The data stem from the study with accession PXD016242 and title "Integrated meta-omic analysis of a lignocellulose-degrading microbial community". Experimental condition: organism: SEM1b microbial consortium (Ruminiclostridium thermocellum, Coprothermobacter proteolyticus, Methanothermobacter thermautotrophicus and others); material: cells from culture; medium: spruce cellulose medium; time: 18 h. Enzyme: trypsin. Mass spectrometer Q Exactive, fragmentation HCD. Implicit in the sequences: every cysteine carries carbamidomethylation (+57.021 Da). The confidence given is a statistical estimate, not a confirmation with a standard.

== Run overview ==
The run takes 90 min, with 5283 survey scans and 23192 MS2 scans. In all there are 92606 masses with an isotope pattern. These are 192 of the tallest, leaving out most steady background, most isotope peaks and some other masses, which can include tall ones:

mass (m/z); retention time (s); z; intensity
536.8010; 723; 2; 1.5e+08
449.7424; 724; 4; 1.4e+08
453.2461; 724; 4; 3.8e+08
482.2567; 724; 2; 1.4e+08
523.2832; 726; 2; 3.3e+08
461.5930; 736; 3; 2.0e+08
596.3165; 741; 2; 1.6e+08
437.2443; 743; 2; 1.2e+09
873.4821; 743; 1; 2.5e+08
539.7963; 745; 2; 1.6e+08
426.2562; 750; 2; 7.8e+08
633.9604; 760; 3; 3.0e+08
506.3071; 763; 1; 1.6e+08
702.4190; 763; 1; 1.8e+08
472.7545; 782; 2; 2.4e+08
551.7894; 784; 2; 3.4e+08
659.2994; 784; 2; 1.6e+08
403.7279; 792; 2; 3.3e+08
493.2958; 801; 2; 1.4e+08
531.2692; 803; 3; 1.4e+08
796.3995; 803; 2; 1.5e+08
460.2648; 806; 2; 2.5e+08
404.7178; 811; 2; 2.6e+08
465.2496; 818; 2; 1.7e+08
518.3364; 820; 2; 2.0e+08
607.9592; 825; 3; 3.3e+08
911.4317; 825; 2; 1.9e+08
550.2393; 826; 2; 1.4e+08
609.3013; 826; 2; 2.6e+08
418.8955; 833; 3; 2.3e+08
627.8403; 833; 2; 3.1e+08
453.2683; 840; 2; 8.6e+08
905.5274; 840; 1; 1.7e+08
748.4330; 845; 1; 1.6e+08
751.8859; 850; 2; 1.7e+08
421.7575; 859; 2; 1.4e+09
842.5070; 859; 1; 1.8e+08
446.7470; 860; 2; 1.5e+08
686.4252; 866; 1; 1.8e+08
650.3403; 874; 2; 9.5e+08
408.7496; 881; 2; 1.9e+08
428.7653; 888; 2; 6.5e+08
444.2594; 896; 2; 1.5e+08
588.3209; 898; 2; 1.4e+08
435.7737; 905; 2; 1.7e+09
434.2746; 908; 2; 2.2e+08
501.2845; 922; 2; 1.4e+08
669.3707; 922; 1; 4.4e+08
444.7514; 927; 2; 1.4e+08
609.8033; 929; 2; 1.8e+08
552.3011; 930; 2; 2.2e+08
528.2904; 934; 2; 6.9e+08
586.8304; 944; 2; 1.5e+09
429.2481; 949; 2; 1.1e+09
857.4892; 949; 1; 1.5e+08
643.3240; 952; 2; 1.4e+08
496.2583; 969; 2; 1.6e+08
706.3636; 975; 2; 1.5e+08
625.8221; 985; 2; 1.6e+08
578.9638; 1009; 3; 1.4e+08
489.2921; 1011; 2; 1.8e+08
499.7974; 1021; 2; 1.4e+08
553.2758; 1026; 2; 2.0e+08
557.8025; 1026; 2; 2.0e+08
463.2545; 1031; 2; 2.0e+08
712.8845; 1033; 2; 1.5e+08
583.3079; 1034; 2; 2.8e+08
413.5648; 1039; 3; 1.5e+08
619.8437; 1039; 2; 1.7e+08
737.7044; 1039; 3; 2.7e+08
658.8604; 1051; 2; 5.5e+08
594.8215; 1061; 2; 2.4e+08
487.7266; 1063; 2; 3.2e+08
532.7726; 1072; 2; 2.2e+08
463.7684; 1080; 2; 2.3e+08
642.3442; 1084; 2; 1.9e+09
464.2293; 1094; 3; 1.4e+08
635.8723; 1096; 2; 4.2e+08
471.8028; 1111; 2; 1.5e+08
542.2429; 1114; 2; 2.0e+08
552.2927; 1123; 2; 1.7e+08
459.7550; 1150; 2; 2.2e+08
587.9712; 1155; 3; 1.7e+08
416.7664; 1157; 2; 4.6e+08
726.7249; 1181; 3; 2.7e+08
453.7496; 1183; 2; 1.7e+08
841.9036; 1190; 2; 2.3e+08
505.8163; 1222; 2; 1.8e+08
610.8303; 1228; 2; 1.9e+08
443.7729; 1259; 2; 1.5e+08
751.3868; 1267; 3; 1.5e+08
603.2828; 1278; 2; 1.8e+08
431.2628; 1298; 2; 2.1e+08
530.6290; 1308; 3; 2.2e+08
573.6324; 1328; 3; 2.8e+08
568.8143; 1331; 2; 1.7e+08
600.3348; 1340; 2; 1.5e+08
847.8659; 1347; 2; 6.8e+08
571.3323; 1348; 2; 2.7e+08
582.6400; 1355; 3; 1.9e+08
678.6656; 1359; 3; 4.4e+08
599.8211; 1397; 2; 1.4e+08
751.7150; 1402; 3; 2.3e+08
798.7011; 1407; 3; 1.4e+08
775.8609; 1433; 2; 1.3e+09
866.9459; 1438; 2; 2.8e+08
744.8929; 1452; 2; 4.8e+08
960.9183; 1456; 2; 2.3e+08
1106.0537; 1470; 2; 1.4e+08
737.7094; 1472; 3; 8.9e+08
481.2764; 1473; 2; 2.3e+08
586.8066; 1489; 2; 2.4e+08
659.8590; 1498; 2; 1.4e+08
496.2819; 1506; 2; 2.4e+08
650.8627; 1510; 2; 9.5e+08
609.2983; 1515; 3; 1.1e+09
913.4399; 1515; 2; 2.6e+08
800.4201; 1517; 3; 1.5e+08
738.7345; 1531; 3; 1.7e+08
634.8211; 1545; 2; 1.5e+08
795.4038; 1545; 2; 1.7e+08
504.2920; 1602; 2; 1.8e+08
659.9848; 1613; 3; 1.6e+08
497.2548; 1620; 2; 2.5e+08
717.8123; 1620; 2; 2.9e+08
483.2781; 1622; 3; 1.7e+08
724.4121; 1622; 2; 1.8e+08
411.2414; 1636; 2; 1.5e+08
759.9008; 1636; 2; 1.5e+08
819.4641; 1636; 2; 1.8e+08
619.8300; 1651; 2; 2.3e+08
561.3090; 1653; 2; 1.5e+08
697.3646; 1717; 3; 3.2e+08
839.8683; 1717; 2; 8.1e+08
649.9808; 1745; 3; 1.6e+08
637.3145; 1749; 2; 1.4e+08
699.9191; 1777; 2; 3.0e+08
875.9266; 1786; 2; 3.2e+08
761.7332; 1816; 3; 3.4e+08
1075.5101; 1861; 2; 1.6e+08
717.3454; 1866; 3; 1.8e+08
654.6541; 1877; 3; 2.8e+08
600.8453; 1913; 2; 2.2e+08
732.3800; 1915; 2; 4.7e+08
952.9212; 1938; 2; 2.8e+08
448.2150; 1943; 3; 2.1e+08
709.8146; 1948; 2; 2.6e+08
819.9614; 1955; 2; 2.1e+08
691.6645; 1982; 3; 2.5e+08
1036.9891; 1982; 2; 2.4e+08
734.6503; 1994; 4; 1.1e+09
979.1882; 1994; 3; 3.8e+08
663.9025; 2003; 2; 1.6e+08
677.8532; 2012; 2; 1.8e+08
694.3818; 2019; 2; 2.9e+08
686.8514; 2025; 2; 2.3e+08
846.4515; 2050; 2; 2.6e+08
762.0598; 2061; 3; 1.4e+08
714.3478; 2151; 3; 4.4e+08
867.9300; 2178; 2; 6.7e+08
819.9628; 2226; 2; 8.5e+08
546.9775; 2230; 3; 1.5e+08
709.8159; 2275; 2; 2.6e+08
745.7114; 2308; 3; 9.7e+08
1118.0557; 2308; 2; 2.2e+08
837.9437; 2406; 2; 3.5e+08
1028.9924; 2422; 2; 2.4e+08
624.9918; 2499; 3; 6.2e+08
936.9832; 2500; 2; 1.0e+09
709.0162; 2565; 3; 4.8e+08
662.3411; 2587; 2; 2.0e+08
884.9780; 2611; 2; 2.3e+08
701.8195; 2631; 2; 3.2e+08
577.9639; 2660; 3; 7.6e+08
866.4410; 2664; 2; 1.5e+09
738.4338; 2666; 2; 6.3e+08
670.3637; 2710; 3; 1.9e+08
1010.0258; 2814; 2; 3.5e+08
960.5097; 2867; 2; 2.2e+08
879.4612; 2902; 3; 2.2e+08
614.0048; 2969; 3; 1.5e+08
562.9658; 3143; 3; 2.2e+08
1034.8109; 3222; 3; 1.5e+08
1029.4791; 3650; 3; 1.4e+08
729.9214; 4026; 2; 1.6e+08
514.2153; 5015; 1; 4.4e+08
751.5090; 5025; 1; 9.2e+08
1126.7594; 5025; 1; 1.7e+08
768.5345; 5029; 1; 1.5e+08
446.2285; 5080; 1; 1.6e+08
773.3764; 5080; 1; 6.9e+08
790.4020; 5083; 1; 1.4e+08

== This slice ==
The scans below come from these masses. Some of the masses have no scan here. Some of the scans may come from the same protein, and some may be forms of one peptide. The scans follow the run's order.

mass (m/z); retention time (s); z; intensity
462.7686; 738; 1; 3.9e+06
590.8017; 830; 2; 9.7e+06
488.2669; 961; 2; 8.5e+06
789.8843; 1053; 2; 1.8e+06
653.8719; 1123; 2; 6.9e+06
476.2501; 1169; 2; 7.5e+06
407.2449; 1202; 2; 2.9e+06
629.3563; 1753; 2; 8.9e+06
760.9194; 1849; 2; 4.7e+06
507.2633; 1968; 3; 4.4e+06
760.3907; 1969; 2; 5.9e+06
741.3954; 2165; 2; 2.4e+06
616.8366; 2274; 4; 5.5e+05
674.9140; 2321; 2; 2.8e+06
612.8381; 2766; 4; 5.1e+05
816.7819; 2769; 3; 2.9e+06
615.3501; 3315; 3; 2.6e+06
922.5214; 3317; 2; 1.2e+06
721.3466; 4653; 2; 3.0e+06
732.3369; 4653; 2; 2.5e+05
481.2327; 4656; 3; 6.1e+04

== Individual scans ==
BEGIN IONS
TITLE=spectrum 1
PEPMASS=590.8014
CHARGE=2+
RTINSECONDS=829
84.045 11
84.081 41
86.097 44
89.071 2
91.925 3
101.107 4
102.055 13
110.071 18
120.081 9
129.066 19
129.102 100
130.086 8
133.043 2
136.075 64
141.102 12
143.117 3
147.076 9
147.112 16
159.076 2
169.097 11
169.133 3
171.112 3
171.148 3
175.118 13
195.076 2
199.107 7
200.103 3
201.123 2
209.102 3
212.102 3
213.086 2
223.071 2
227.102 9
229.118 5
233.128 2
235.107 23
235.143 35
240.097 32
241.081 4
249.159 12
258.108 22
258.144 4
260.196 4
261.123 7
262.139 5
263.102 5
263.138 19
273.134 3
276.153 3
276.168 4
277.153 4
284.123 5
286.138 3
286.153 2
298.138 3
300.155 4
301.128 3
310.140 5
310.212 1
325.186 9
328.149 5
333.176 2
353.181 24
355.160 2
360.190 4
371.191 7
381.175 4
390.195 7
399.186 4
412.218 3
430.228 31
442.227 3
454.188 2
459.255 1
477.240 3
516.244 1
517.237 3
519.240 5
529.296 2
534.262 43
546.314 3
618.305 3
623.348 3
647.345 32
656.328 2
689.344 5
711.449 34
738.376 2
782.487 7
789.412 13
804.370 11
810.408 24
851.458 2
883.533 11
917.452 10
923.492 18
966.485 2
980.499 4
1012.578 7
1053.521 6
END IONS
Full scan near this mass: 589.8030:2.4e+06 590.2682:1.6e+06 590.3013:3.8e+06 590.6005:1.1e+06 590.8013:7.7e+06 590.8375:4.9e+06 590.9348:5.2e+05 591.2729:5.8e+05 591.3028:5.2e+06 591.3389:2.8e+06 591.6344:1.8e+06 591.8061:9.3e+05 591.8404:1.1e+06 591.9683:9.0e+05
First choice: EQLYLGSNTR (0.99)
Explained peaks: 84.045: immonium E-H2O, 86.097: immonium L/I, 102.055: a1, 136.075: immonium Y, 175.118: y1, 240.097: b2-H2O, 241.081: b2-NH3, 258.108: b2, 258.144: internal LGS, 276.168: y2, 353.181: b3-H2O, 371.191: b3, 477.240: y4, 516.244: b4-H2O, 810.408: y7, 923.492: y8
Apparently also in the isolation window: APETAPVIVQR, 2+, precursor 590.84. Ions: 169.097: b2, 298.138: b3, 399.186: b4, 711.449: y6, 782.487: y7, 883.533: y8, 1012.578: y9

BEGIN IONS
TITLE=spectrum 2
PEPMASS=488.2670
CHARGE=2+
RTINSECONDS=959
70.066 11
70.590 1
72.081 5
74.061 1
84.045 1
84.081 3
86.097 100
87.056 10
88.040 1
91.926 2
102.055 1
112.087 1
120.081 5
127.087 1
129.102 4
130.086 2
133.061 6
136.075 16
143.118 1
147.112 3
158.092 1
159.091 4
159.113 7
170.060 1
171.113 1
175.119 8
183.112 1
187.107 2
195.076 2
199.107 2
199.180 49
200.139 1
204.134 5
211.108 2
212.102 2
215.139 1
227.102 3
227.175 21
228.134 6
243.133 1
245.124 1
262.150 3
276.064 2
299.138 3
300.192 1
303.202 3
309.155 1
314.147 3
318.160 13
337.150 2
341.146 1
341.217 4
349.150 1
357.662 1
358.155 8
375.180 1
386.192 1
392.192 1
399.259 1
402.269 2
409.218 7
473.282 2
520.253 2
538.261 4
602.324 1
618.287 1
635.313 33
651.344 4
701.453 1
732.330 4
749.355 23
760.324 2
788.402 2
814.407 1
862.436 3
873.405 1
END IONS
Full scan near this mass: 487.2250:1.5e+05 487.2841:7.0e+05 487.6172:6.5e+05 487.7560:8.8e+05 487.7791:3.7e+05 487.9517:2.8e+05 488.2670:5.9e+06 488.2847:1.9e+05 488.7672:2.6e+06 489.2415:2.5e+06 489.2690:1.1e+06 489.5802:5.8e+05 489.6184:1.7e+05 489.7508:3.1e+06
First choice: LLNPEFSR (0.99)
Explained peaks: 70.066: immonium P, 84.045: immonium E-H2O, 86.097: immonium L/I, 87.056: immonium N, 102.055: immonium E, 112.087: immonium R-NH3, 120.081: immonium F, 158.092: y1-NH3, 175.119: y1, 199.107: internal PE-CO, 199.180: a2, 200.139: internal LN-CO, 212.102: internal NP, 227.102: internal PE, 227.175: b2, 228.134: internal LN, 245.124: y2-NH3, 262.150: y2, 309.155: y5-H2O++, 318.160: y5++, 341.146: internal NPE, 341.217: b3, 375.180: y6++, 392.192: y3-NH3, 409.218: y3, 520.253: y4-H2O, 538.261: y4, 618.287: y5-NH3, 635.313: y5, 732.330: y6-NH3, 749.355: y6, 862.436: y7

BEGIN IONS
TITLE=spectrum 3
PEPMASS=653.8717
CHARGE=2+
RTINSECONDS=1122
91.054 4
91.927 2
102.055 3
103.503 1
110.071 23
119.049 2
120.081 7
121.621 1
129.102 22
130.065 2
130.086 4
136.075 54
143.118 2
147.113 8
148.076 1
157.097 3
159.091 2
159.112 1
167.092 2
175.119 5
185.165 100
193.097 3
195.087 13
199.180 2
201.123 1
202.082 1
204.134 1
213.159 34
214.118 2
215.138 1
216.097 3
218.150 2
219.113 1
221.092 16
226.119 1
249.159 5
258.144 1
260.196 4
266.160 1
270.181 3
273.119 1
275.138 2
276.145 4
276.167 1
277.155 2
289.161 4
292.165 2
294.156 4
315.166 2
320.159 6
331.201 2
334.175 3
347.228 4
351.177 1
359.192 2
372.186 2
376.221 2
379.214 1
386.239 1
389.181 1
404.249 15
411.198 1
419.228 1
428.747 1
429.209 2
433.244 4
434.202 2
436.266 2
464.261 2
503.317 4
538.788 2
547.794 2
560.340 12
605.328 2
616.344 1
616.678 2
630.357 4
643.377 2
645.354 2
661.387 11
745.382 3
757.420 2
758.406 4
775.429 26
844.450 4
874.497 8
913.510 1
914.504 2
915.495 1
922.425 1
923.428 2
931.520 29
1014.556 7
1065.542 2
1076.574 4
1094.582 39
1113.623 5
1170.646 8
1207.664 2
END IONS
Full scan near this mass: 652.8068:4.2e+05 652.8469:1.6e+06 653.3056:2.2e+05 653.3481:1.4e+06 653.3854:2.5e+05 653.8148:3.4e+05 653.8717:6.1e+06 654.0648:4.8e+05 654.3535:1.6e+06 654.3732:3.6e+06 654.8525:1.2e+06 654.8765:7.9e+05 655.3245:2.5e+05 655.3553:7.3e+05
First choice: VIYGVNTGVGSLK (0.99)
Explained peaks: 129.102: y1-H2O, 130.086: y1-NH3, 136.075: immonium Y, 147.113: y1, 157.097: internal GV, 185.165: a2, 193.097: internal YG-CO, 201.123: internal SL, 213.159: b2, 214.118: internal VN, 216.097: internal NT, 221.092: internal YG, 249.159: internal IY-CO, 258.144: internal TGV, 260.196: y2, 273.119: internal NTG, 277.155: internal IY, 315.166: internal VNT, 320.159: internal YGV, 331.201: y7++, 334.175: internal IYG, 347.228: y3, 372.186: internal GVNT, 376.221: b3, 379.214: y8-H2O++, 386.239: y4-H2O, 404.249: y4, 428.747: y9-H2O++, 433.244: b4, 434.202: internal YGVN, 503.317: y5, 538.788: y11-H2O++, 547.794: y11++, 560.340: y6, 643.377: y7-H2O, 645.354: p-NH3++, 661.387: y7, 757.420: y8-H2O, 758.406: y8-NH3, 775.429: y8, 874.497: y9, 913.510: y10-H2O, 931.520: y10, 1076.574: y11-H2O, 1094.582: y11, 1207.664: y12

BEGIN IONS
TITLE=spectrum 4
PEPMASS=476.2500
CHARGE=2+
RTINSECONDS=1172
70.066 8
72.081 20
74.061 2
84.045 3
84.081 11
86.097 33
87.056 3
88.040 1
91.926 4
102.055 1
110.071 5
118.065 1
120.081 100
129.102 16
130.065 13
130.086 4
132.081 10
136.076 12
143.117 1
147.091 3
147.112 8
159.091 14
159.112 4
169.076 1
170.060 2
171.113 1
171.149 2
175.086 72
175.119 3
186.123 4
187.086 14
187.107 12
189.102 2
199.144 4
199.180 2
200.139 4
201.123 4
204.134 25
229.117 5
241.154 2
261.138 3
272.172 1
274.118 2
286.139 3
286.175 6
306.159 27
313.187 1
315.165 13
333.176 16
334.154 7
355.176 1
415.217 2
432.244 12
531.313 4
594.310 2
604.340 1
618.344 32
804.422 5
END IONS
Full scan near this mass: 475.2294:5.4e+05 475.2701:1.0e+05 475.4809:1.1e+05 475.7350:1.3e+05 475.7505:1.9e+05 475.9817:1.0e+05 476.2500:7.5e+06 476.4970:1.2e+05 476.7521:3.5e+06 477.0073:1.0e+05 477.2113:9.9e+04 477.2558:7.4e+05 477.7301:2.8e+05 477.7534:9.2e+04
First choice: FWSVVEGK (0.99)
Explained peaks: 72.081: immonium V, 84.045: immonium E-H2O, 84.081: immonium K-NH3, 102.055: immonium E, 120.081: immonium F, 129.102: y1-H2O, 130.086: y1-NH3, 147.112: y1, 159.091: immonium W, 171.149: internal VV-CO, 186.123: y2-H2O, 187.107: y2-NH3, 199.144: internal VV, 201.123: internal VE-CO, 204.134: y2, 229.117: internal VE, 274.118: internal WS, 286.139: internal VEG, 286.175: internal SVV, 306.159: a2, 315.165: y3-H2O, 333.176: y3, 334.154: b2, 415.217: y4-NH3, 432.244: y4, 531.313: y5, 618.344: y6, 804.422: y7

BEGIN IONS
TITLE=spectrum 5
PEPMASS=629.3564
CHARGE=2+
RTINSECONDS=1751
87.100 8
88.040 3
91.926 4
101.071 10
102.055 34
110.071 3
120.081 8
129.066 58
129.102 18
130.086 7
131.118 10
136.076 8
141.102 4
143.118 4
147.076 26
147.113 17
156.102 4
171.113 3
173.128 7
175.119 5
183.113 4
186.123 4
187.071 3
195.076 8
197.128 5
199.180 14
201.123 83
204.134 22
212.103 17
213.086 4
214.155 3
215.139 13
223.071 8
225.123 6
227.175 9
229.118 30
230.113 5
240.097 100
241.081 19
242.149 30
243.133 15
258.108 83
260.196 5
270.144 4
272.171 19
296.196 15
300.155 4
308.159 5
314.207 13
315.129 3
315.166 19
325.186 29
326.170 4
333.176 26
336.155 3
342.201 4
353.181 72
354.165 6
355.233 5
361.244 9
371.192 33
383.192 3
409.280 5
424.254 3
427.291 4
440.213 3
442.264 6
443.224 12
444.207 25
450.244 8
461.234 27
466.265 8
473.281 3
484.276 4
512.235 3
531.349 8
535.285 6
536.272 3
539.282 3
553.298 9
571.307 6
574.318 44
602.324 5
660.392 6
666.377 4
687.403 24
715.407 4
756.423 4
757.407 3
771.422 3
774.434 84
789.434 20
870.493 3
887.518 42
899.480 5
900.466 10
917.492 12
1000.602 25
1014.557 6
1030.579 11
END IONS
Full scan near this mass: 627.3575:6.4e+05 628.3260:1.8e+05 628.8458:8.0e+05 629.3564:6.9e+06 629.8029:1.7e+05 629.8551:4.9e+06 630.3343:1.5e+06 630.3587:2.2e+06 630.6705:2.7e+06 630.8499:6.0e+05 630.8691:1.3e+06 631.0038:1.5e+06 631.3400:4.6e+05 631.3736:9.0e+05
First choice: EQLLSILQEGK (0.99)
Explained peaks: 101.071: immonium Q, 102.055: a1, 129.102: y1-H2O, 130.086: y1-NH3, 147.113: y1, 173.128: internal LS-CO, 183.113: internal LS-H2O, 186.123: y2-H2O, 187.071: internal EG, 199.180: internal LL-CO, 201.123: internal LS, 204.134: y2, 214.155: internal QL-CO, 227.175: internal LL, 230.113: a2, 240.097: b2-H2O, 241.081: b2-NH3, 242.149: internal QL, 258.108: b2, 296.196: internal LLS-H2O, 314.207: internal LLS, 315.129: internal QEG, 315.166: y3-H2O, 333.176: y3, 353.181: b3-H2O, 354.165: b3-NH3, 355.233: internal QLL, 371.192: b3, 427.291: internal LLSI, 442.264: internal QLLS, 443.224: y4-H2O, 444.207: y4-NH3, 461.234: y4, 466.265: b4-H2O, 484.276: b4, 553.298: b5-H2O, 571.307: b5, 574.318: y5, 666.377: b6-H2O, 687.403: y6, 756.423: y7-H2O, 757.407: y7-NH3, 774.434: y7, 870.493: y8-NH3, 887.518: y8, 1000.602: y9

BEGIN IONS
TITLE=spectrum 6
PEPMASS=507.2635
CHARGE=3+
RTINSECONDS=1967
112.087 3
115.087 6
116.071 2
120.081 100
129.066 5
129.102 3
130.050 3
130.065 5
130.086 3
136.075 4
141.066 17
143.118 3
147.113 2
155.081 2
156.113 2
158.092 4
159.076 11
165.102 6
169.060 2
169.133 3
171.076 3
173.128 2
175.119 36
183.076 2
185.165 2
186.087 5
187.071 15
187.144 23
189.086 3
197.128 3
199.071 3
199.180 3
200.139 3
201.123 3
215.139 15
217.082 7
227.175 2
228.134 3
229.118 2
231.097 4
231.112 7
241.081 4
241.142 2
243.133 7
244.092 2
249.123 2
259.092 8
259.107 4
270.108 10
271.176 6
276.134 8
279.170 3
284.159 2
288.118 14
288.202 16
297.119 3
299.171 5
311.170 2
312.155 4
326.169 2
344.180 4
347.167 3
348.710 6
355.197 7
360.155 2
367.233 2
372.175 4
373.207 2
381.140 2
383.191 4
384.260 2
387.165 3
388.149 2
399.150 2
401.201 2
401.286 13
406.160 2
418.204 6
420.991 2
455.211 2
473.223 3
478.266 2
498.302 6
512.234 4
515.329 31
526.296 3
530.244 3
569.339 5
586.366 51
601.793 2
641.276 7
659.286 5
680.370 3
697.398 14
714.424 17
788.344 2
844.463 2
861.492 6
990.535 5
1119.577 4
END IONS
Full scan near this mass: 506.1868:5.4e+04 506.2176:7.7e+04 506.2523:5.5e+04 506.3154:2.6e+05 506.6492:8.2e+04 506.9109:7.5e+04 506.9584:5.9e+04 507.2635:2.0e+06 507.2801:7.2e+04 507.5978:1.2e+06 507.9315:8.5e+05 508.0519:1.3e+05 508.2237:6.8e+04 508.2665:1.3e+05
First choice: ADTLEEFQANLIR (0.99)
Explained peaks: 112.087: immonium R-NH3, 120.081: immonium F, 158.092: y1-NH3, 159.076: a2, 169.060: b2-H2O, 175.119: y1, 186.087: internal AN, 187.071: b2, 187.144: internal TL-CO, 189.086: internal DT-CO, 197.128: internal TL-H2O, 199.071: internal DT-H2O, 199.180: internal LI-CO, 200.139: internal NL-CO, 215.139: internal TL, 217.082: internal DT, 227.175: internal LI, 228.134: internal NL, 231.097: internal EE-CO, 241.081: internal EE-H2O, 243.133: internal LE, 259.092: internal EE, 270.108: b3-H2O, 271.176: y2-NH3, 276.134: internal FQ, 288.118: b3, 288.202: y2, 299.171: internal ANL, 326.169: internal TLE-H2O, 344.180: internal TLE, 372.175: internal LEE, 373.207: a4, 383.191: b4-H2O, 384.260: y3-NH3, 388.149: internal EEF-H2O, 401.201: b4, 401.286: y3, 406.160: internal EEF, 473.223: internal TLEE, 498.302: y4-NH3, 512.234: b5-H2O, 515.329: y4, 530.244: b5, 569.339: y5-NH3, 586.366: y5, 641.276: b6-H2O, 659.286: b6, 697.398: y6-NH3, 714.424: y6, 788.344: b7-H2O, 844.463: y7-NH3, 861.492: y7, 990.535: y8, 1119.577: y9

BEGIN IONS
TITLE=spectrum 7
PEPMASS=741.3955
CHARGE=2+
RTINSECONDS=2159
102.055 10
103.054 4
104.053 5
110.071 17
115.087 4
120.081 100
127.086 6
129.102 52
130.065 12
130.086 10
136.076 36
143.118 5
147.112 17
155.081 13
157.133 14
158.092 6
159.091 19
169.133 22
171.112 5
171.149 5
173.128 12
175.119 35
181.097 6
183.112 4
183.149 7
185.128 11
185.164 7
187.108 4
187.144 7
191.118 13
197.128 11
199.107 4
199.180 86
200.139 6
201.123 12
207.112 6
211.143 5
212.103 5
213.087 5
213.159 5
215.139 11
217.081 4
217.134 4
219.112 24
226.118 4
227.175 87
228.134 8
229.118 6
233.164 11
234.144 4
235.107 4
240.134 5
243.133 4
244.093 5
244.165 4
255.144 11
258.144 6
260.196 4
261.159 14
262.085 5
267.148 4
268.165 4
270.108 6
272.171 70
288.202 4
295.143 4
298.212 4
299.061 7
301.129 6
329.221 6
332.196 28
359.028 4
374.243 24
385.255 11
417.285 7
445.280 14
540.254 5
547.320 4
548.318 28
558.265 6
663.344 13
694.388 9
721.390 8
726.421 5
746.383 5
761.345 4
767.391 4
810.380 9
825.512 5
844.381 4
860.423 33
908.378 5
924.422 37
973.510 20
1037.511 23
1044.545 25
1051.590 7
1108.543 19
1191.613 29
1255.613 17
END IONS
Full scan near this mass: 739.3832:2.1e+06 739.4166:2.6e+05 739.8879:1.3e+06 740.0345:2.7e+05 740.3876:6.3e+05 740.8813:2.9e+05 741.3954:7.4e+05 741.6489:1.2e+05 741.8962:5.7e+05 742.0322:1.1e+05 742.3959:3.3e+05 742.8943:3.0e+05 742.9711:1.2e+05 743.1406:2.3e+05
First choice: ILFAINM(ox)DYIPR (0.99)
Explained peaks: 104.053: immonium M, 120.081: immonium F, 136.076: immonium Y, 157.133: internal AI-CO, 158.092: y1-NH3, 175.119: y1, 183.149: internal IP-CO, 185.128: internal AI, 191.118: internal FA-CO, 199.180: a2, 200.139: internal IN-CO, 211.143: internal IP, 219.112: internal FA, 227.175: b2, 228.134: internal IN, 233.164: internal LF-CO, 255.144: y2-NH3, 261.159: internal LF, 262.085: internal NM(ox), 272.171: y2, 332.196: internal LFA, 374.243: b3, 385.255: y3, 417.285: a4, 445.280: b4, 548.318: y4, 663.344: y5, 746.383: y6-CH4SO, 810.380: y6, 860.423: y7-CH4SO, 924.422: y7, 973.510: y8-CH4SO, 1037.511: y8, 1044.545: y9-CH4SO, 1108.543: y9, 1191.613: y10-CH4SO, 1255.613: y10

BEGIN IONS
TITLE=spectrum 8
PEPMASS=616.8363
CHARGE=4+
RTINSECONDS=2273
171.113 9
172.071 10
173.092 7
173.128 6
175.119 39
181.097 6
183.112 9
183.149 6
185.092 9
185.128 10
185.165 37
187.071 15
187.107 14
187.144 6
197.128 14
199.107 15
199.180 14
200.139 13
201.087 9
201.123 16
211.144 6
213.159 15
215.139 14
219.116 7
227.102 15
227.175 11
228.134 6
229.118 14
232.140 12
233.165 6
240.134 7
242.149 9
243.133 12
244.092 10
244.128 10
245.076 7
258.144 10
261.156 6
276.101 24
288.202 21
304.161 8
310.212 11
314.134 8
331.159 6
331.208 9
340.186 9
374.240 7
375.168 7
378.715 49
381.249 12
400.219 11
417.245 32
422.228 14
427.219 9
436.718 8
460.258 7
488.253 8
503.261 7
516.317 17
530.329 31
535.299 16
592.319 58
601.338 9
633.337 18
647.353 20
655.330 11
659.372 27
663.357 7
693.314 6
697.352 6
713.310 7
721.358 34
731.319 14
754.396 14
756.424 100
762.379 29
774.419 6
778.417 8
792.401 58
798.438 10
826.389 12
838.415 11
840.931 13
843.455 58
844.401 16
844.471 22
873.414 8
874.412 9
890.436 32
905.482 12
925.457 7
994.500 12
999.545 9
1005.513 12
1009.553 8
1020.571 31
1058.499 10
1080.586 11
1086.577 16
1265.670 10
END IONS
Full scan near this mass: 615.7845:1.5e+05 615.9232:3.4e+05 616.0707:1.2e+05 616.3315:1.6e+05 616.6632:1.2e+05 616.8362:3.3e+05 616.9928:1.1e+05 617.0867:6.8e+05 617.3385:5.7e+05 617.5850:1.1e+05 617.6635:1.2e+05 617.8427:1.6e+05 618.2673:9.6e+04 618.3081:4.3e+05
First choice: GAM(ox)VLLAHSLAQGLSGVSPELLER (0.99)
Explained peaks: 175.119: y1, 240.134: internal GLS-H2O, 244.128: internal SGV, 258.144: internal GLS, 276.101: b3, 304.161: y2, 314.134: internal SPE, 331.159: internal SGVS, 340.186: internal PEL, 375.168: b4, 378.715: y6++, 400.219: y3-NH3, 417.245: y3, 422.228: y7++, 427.219: internal SPEL, 460.258: a5, 488.253: b5, 530.329: y4, 601.338: b6, 633.337: b13++, 659.372: y5, 756.424: y6, 843.455: y7, 999.545: y9, 1009.553: b10, 1080.586: b11, 1086.577: y10, 1265.670: b13

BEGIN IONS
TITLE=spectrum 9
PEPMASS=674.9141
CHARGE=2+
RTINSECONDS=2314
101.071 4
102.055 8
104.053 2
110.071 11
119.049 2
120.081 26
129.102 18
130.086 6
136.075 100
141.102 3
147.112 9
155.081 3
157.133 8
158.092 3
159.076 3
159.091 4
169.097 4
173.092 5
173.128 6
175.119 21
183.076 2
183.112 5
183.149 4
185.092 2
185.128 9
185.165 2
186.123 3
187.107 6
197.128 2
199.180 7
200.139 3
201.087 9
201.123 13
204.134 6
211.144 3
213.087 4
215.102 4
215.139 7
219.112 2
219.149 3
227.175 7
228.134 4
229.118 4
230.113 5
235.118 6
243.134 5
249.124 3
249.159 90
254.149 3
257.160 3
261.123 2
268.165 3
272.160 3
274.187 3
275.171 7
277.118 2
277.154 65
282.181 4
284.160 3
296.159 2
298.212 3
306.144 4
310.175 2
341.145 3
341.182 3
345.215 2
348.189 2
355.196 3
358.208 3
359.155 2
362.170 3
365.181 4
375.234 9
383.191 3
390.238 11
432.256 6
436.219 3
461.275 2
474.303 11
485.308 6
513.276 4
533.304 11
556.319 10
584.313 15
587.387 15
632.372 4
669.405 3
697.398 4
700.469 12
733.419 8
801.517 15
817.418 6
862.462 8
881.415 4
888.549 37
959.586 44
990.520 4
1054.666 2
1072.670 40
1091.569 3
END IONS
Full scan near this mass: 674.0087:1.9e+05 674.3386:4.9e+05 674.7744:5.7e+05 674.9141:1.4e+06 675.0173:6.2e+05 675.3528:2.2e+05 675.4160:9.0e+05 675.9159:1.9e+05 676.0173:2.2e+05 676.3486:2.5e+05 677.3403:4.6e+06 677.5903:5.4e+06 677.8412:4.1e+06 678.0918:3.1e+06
First choice: YLLASTLLVTVR (0.99)
Explained peaks: 136.075: immonium Y, 157.133: internal LA-CO, 158.092: y1-NH3, 159.076: internal AS, 173.128: internal VT-CO, 175.119: y1, 183.112: internal VT-H2O, 185.128: internal LA, 197.128: internal TL-H2O, 199.180: internal LL-CO, 201.123: internal VT, 215.139: internal TL, 227.175: internal LL, 249.159: a2, 254.149: internal LAS-H2O, 257.160: y2-NH3, 272.160: internal LAS, 274.187: y2, 277.154: b2, 298.212: internal LLA, 358.208: y3-NH3, 375.234: y3, 390.238: b3, 461.275: b4, 474.303: y4, 587.387: y5, 700.469: y6, 801.517: y7, 888.549: y8, 959.586: y9, 1054.666: y10-H2O, 1072.670: y10

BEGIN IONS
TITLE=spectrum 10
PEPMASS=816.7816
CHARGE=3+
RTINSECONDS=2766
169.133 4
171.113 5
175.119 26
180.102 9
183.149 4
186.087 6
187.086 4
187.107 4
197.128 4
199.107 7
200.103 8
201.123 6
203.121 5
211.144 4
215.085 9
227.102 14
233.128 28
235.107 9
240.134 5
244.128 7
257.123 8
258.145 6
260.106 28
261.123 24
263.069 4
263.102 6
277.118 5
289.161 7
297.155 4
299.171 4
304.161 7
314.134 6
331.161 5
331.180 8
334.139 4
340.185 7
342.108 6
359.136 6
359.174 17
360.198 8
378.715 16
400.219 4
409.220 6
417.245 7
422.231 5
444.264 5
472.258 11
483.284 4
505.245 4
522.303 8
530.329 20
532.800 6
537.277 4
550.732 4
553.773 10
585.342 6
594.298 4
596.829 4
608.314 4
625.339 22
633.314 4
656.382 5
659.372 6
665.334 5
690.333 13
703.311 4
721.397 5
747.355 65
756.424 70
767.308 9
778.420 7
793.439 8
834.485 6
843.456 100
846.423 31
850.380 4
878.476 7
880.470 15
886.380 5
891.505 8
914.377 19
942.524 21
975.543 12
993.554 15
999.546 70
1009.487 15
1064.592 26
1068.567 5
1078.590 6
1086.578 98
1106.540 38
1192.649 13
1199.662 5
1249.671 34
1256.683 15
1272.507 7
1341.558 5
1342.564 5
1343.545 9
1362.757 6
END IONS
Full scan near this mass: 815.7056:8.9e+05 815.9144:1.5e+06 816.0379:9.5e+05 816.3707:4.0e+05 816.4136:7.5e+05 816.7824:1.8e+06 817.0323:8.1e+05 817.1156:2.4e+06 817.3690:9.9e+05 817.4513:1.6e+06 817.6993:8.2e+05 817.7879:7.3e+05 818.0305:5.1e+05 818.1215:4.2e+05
Compared with scan 8, the neutral mass is about 15.99 Da lighter. Recurring here: scan 8's y4, y5, y6, y6++, y7, y7++, y9 and y10. Shifted by that mass: that scan's b3 to 260.106, b4 to 359.174, b5 to 472.258, b6 to 585.342, b10 to 993.554.
First choice: GAMVLLAHSLAQGLSGVSPELLER (0.99)
Explained peaks: 171.113: internal GL, 175.119: y1, 186.087: internal QG, 187.107: internal VS, 199.107: internal PE-CO, 200.103: internal AQ, 201.123: internal SL, 227.102: internal PE, 240.134: internal GLS-H2O, 244.128: internal SGV, 257.123: internal AQG, 258.145: internal GLS, 260.106: b3, 299.171: internal QGL, 304.161: y2, 314.134: internal SPE, 331.161: internal SGVS, 331.180: a4, 340.185: internal PEL, 359.174: b4, 378.715: y6++, 400.219: y3-NH3, 409.220: internal LAHS, 417.245: y3, 422.231: y7++, 444.264: a5, 472.258: b5, 530.329: y4, 532.800: b11++, 585.342: b6, 596.829: b12++, 625.339: b13++, 656.382: b7, 659.372: y5, 756.424: y6, 793.439: b8, 843.456: y7, 880.470: b9, 942.524: y8, 975.543: b10-H2O, 993.554: b10, 999.546: y9, 1064.592: b11, 1068.567: y10-H2O, 1086.578: y10, 1192.649: b12, 1199.662: y11, 1249.671: b13, 1256.683: y12, 1362.757: b14

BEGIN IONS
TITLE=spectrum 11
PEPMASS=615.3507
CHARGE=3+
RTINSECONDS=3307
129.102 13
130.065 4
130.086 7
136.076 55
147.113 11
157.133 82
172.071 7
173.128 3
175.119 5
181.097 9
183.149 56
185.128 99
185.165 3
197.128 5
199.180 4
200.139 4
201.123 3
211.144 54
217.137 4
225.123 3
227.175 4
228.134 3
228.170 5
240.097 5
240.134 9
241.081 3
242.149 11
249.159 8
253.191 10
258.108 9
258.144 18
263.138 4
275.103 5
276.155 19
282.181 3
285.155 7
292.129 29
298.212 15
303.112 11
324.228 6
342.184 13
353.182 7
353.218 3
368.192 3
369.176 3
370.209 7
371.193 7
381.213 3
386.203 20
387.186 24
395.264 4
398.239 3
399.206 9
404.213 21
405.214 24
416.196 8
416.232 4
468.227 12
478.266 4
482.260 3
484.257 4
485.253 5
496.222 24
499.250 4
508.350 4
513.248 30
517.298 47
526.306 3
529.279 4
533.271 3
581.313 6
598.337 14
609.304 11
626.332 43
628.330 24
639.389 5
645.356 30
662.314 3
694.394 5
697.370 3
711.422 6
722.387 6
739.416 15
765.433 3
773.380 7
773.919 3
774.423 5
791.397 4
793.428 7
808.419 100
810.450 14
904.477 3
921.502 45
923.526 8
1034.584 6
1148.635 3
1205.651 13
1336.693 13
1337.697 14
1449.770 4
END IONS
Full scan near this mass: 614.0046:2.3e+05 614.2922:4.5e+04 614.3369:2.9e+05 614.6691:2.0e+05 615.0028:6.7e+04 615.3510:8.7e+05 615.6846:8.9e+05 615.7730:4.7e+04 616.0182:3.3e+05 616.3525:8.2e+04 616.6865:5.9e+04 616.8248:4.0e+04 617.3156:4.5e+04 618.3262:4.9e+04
First choice: ALLPLMGNILYQLQEK (0.99)
Explained peaks: 129.102: y1-H2O, 130.086: y1-NH3, 136.076: immonium Y, 147.113: y1, 157.133: a2, 172.071: internal GN, 183.149: internal LP-CO, 185.128: b2, 199.180: internal LL-CO, 200.139: internal NI-CO, 211.144: internal LP, 227.175: internal LL, 228.134: internal NI, 240.097: internal QE-H2O, 242.149: internal QL, 258.108: internal QE, 258.144: y2-H2O, 276.155: y2, 285.155: internal GNI, 292.129: internal YQ, 298.212: b3, 303.112: internal MGN, 324.228: internal LLP, 342.184: internal PLM, 353.182: internal LQE-H2O, 370.209: internal QLQ, 371.193: internal LQE, 386.203: y3-H2O, 387.186: y3-NH3, 395.264: b4, 398.239: internal GNIL, 399.206: internal PLMG, 404.213: y3, 405.214: internal LYQ, 416.196: internal LMGN, 499.250: internal QLQE, 508.350: b5, 513.248: internal PLMGN, 517.298: y4, 533.271: internal YQLQ, 626.332: internal PLMGNI, 628.330: y5-NH3, 639.389: b6, 645.356: y5, 773.919: y13++, 774.423: y13++ isotope, 791.397: y6-NH3, 793.428: b8-NH3, 808.419: y6, 810.450: b8, 904.477: y7-NH3, 921.502: y7, 1034.584: y8, 1148.635: y9, 1205.651: y10, 1336.693: y11, 1337.697: y11 isotope, 1449.770: y12

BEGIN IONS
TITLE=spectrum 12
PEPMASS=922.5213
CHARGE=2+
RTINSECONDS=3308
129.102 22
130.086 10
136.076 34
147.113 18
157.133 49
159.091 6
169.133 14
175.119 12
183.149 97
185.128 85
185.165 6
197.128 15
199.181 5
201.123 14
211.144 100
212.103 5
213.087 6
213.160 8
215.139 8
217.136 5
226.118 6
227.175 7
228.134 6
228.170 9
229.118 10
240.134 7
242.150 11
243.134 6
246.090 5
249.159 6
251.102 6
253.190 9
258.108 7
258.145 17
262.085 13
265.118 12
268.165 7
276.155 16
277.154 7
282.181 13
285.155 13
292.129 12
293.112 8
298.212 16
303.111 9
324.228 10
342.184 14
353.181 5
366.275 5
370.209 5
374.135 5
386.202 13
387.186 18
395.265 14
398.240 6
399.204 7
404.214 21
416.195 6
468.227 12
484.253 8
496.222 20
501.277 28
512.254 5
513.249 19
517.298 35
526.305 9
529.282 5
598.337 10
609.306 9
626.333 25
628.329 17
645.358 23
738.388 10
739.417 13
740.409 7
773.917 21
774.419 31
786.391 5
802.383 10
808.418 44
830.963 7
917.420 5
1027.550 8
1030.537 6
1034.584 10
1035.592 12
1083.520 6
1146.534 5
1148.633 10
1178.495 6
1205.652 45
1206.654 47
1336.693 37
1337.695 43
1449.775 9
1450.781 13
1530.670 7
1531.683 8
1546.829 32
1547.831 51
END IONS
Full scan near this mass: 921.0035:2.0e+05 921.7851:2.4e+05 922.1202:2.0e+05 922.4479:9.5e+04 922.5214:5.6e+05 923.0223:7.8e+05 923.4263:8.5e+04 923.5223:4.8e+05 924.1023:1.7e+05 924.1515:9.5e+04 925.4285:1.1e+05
Same neutral mass as scan 11, at another charge and at about the same time. Shared peaks include scan 11's y5, y6, y8, y9, y10, y11, y12 and y13++.
First choice: ALLPLMGNILYQLQEK (0.99)
Explained peaks: 129.102: y1-H2O, 130.086: y1-NH3, 136.076: immonium Y, 147.113: y1, 157.133: a2, 185.128: b2, 258.145: y2-H2O, 276.155: y2, 285.155: internal GNI, 298.212: b3, 303.111: internal MGN, 324.228: internal LLP, 342.184: internal PLM, 370.209: internal QLQ, 386.202: y3-H2O, 387.186: y3-NH3, 395.265: b4, 398.240: internal GNIL, 399.204: internal PLMG, 404.214: y3, 416.195: internal LMGN, 513.249: internal PLMGN, 517.298: y4, 626.333: internal PLMGNI, 628.329: y5-NH3, 645.358: y5, 773.917: y13++, 774.419: y13++ isotope, 808.418: y6, 1034.584: y8, 1035.592: y8 isotope, 1148.633: y9, 1205.652: y10, 1206.654: y10 isotope, 1336.693: y11, 1337.695: y11 isotope, 1449.775: y12, 1450.781: y12 isotope, 1546.829: y13, 1547.831: y13 isotope

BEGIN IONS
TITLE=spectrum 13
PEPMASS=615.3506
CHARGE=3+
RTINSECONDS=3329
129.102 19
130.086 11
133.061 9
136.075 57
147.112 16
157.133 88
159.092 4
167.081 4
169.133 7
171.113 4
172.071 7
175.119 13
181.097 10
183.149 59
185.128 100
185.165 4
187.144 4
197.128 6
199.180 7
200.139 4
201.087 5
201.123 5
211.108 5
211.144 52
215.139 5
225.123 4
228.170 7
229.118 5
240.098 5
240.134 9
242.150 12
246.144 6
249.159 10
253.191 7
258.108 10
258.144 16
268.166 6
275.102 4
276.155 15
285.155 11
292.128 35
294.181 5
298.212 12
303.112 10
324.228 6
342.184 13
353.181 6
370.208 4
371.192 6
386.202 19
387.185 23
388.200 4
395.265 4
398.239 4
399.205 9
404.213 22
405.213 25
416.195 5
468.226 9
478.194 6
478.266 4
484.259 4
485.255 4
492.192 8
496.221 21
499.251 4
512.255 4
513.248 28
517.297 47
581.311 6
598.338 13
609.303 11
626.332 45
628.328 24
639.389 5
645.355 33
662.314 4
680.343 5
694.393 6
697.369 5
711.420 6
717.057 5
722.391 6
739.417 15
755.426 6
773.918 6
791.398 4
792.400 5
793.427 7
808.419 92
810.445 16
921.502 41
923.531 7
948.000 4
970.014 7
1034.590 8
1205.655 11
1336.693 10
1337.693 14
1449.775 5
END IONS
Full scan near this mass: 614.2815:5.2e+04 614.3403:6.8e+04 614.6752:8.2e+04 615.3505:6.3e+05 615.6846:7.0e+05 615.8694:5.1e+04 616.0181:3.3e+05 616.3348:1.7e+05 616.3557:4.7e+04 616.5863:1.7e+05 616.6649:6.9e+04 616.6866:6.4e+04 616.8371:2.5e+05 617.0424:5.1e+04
Same precursor as scan 11 and at about the same time. Shared peaks include scan 11's y5, y6, y7, y8, y10, y11, y12 and y13++.
First choice: ALLPLMGNILYQLQEK (0.99)
Explained peaks: 129.102: y1-H2O, 130.086: y1-NH3, 136.075: immonium Y, 147.112: y1, 157.133: a2, 172.071: internal GN, 183.149: internal LP-CO, 185.128: b2, 211.144: internal LP, 240.098: internal QE-H2O, 242.150: internal QL, 258.108: internal QE, 258.144: y2-H2O, 276.155: y2, 285.155: internal GNI, 292.128: internal YQ, 298.212: b3, 303.112: internal MGN, 324.228: internal LLP, 342.184: internal PLM, 353.181: internal LQE-H2O, 370.208: internal QLQ, 371.192: internal LQE, 386.202: y3-H2O, 387.185: y3-NH3, 395.265: b4, 398.239: internal GNIL, 399.205: internal PLMG, 404.213: y3, 405.213: internal LYQ, 416.195: internal LMGN, 499.251: internal QLQE, 513.248: internal PLMGN, 517.297: y4, 626.332: internal PLMGNI, 628.328: y5-NH3, 639.389: b6, 645.355: y5, 773.918: y13++, 791.398: y6-NH3, 793.427: b8-NH3, 808.419: y6, 810.445: b8, 921.502: y7, 923.531: b9, 1034.590: y8, 1205.655: y10, 1336.693: y11, 1337.693: y11 isotope, 1449.775: y12

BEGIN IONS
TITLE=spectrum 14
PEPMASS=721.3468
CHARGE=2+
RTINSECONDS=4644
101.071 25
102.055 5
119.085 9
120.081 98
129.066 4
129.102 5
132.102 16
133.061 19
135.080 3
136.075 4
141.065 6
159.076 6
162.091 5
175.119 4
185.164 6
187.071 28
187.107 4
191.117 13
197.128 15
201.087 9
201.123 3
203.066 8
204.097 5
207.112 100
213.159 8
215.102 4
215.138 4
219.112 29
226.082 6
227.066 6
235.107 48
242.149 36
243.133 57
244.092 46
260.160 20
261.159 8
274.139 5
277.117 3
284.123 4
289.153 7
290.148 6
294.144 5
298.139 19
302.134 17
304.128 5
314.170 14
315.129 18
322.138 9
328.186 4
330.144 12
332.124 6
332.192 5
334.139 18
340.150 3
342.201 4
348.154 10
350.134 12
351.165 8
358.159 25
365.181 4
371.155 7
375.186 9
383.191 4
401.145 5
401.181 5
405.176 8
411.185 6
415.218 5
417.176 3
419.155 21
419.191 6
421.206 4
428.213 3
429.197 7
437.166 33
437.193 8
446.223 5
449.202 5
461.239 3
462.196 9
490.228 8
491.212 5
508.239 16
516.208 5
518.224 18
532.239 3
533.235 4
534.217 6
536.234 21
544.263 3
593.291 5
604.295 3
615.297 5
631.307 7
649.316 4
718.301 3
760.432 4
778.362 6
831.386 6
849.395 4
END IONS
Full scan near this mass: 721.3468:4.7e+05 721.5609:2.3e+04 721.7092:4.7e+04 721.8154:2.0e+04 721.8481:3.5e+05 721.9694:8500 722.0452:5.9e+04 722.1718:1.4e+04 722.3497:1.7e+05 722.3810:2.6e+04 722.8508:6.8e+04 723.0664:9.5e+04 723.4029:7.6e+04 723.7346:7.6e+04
First choice: SFSDVIEAFADQL (0.99)
Explained peaks: 101.071: immonium Q, 102.055: immonium E, 120.081: immonium F, 132.102: y1, 159.076: internal AD-CO, 185.164: internal VI-CO, 187.071: internal AD, 187.107: internal DV-CO, 191.117: internal AF-CO, 201.087: internal EA, 203.066: internal SD, 207.112: a2, 213.159: internal VI, 215.102: internal DV, 219.112: internal AF, 235.107: b2, 242.149: y2-H2O, 243.133: y2-NH3, 244.092: internal DQ, 260.160: y2, 284.123: internal SDV-H2O, 290.148: internal AFA, 294.144: a3, 302.134: internal SDV, 304.128: b3-H2O, 314.170: internal IEA, 315.129: internal ADQ, 322.138: b3, 328.186: internal DVI, 330.144: internal EAF-H2O, 332.124: internal FSD-H2O, 334.139: internal FAD, 342.201: internal VIE, 348.154: internal EAF, 350.134: internal FSD, 358.159: y3-NH3, 375.186: y3, 405.176: internal AFAD, 415.218: internal SDVI, 419.155: b4-H2O, 419.191: internal EAFA, 428.213: y4-H2O, 429.197: y4-NH3, 437.166: b4, 446.223: y4, 449.202: internal FSDV, 461.239: internal IEAF, 462.196: internal FADQ, 508.239: a5, 518.224: b5-H2O, 536.234: b5, 593.291: y5, 631.307: b6-H2O, 649.316: b6, 778.362: b7, 831.386: b8-H2O, 849.395: b8

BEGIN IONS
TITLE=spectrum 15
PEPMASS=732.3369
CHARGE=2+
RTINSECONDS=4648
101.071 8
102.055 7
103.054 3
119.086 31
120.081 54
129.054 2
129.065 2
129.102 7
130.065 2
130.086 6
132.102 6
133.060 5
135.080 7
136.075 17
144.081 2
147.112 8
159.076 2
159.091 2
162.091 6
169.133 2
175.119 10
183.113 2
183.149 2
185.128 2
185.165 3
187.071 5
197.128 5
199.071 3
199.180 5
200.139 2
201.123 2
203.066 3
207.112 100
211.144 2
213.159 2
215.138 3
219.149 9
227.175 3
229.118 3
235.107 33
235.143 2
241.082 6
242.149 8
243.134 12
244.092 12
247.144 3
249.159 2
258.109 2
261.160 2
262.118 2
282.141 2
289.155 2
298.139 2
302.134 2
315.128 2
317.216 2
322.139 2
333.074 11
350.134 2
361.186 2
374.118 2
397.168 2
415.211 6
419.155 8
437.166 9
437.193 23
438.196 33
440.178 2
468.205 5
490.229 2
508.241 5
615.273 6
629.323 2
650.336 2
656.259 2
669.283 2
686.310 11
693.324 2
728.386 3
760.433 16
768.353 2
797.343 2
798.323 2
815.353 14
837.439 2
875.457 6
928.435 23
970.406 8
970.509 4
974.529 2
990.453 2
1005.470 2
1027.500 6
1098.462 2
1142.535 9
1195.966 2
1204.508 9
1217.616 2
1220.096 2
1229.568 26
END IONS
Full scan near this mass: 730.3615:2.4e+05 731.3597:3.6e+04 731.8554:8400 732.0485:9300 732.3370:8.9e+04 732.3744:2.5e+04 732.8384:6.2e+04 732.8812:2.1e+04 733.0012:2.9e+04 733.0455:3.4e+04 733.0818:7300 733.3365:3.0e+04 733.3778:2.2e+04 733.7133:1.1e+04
Relative to scan 14, this peptide measures about 21.98 Da heavier. Shared peaks include scan 14's b2, b3, b4 and y1. Shifted by that mass: that scan's y3 to 397.168, y4 to 468.205, y5 to 615.273.
First choice: SFSDVIEAFADQL with a sodium ion in place of a proton (+21.982 Da); the site is not settled (0.90)
Explained peaks: 101.071: immonium Q, 102.055: immonium E, 120.081: immonium F, 132.102: y1, 185.165: internal VI-CO, 203.066: internal SD, 207.112: a2, 213.159: internal VI, 235.107: b2, 242.149: y2-H2O, 243.134: y2-NH3, 302.134: internal SDV, 322.139: b3, 350.134: internal FSD, 397.168: y3, 419.155: b4-H2O, 437.166: b4, 468.205: y4, 615.273: y5, 669.283: y6-NH3, 686.310: y6, 797.343: y7-H2O, 798.323: y7-NH3, 815.353: y7, 928.435: y8, 1027.500: y9, 1142.535: y10, 1204.508: b11, 1229.568: y11

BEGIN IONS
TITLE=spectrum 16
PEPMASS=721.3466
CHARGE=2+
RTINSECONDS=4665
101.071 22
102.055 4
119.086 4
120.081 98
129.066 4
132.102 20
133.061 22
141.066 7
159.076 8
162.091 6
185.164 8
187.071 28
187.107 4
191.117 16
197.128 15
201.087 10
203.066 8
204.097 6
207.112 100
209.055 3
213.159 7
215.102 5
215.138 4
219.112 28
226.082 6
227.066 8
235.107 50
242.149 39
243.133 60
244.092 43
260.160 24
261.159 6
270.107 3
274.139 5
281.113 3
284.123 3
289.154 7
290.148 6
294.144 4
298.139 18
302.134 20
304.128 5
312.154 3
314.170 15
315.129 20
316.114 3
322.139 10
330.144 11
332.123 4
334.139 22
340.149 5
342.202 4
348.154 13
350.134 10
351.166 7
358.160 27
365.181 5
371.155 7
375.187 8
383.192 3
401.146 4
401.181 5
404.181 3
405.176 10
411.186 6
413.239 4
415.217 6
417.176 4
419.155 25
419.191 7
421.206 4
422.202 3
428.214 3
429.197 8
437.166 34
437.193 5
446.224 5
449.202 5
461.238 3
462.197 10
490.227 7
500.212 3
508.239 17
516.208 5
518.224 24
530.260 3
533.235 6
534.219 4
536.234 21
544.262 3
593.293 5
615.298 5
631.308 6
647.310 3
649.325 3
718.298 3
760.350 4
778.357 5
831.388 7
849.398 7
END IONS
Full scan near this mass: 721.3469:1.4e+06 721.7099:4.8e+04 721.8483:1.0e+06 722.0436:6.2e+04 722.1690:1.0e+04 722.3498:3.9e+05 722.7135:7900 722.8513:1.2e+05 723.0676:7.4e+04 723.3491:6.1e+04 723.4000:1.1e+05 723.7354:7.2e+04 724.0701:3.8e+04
The same precursor as scan 14 and at about the same time. The peaks in common include scan 14's b5, b7, b8, y1, y2, y3, y4 and y5.
First choice: SFSDVIEAFADQL (0.99)
Explained peaks: 101.071: immonium Q, 102.055: immonium E, 120.081: immonium F, 132.102: y1, 159.076: internal AD-CO, 185.164: internal VI-CO, 187.071: internal AD, 187.107: internal DV-CO, 191.117: internal AF-CO, 201.087: internal EA, 203.066: internal SD, 207.112: a2, 213.159: internal VI, 215.102: internal DV, 219.112: internal AF, 235.107: b2, 242.149: y2-H2O, 243.133: y2-NH3, 244.092: internal DQ, 260.160: y2, 284.123: internal SDV-H2O, 290.148: internal AFA, 294.144: a3, 302.134: internal SDV, 304.128: b3-H2O, 314.170: internal IEA, 315.129: internal ADQ, 322.139: b3, 330.144: internal EAF-H2O, 332.123: internal FSD-H2O, 334.139: internal FAD, 342.202: internal VIE, 348.154: internal EAF, 350.134: internal FSD, 358.160: y3-NH3, 375.187: y3, 405.176: internal AFAD, 413.239: internal VIEA, 415.217: internal SDVI, 419.155: b4-H2O, 419.191: internal EAFA, 428.214: y4-H2O, 429.197: y4-NH3, 437.166: b4, 446.224: y4, 449.202: internal FSDV, 461.238: internal IEAF, 462.197: internal FADQ, 508.239: a5, 518.224: b5-H2O, 536.234: b5, 593.293: y5, 631.308: b6-H2O, 760.350: b7-H2O, 778.357: b7, 831.388: b8-H2O, 849.398: b8

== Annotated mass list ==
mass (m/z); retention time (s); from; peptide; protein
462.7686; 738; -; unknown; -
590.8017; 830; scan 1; EQLYLGSNTR; Phenylalanine and histidine ammonia-lyase (B5Y8Z0)
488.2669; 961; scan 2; LLNPEFSR; Phenylalanine and histidine ammonia-lyase (B5Y8Z0)
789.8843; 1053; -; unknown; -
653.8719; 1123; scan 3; VIYGVNTGVGSLK; Phenylalanine and histidine ammonia-lyase (B5Y8Z0)
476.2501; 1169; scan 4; FWSVVEGK; Phenylalanine and histidine ammonia-lyase (B5Y8Z0)
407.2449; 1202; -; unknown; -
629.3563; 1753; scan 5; EQLLSILQEGK; Phenylalanine and histidine ammonia-lyase (B5Y8Z0)
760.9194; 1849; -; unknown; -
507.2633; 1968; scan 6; ADTLEEFQANLIR; Phenylalanine and histidine ammonia-lyase (B5Y8Z0)
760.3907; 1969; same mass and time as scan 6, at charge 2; ADTLEEFQANLIR; Phenylalanine and histidine ammonia-lyase (B5Y8Z0)
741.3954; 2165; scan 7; ILFAINM(ox)DYIPR; Phenylalanine and histidine ammonia-lyase (B5Y8Z0)
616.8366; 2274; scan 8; GAM(ox)VLLAHSLAQGLSGVSPELLER; Phenylalanine and histidine ammonia-lyase (B5Y8Z0)
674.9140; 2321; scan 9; YLLASTLLVTVR; Phenylalanine and histidine ammonia-lyase (B5Y8Z0)
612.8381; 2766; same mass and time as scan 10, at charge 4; GAMVLLAHSLAQGLSGVSPELLER; Phenylalanine and histidine ammonia-lyase (B5Y8Z0)
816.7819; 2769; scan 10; GAMVLLAHSLAQGLSGVSPELLER; Phenylalanine and histidine ammonia-lyase (B5Y8Z0)
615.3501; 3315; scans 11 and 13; ALLPLMGNILYQLQEK; Phenylalanine and histidine ammonia-lyase (B5Y8Z0)
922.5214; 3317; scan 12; ALLPLMGNILYQLQEK; Phenylalanine and histidine ammonia-lyase (B5Y8Z0)
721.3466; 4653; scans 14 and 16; SFSDVIEAFADQL; Phenylalanine and histidine ammonia-lyase (B5Y8Z0)
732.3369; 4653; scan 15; SFSDVIEAFADQL with a sodium ion in place of a proton (+21.982 Da); the site is not settled; Phenylalanine and histidine ammonia-lyase (B5Y8Z0)
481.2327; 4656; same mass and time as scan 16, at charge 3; SFSDVIEAFADQL; Phenylalanine and histidine ammonia-lyase (B5Y8Z0)

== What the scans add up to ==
- Scans 1, 2, 3, 4, 5, 6, 7, 8, 9, 10, 11, 12, 13, 14, 15 and 16: 11 peptides of Phenylalanine and histidine ammonia-lyase (COPRO5265_0906, B5Y8Z0, Coprothermobacter proteolyticus). These scans cover residues 12-29, 37-60, 66-78, 95-130, 327-350, 421-432 and 462-474 of its 474 residues.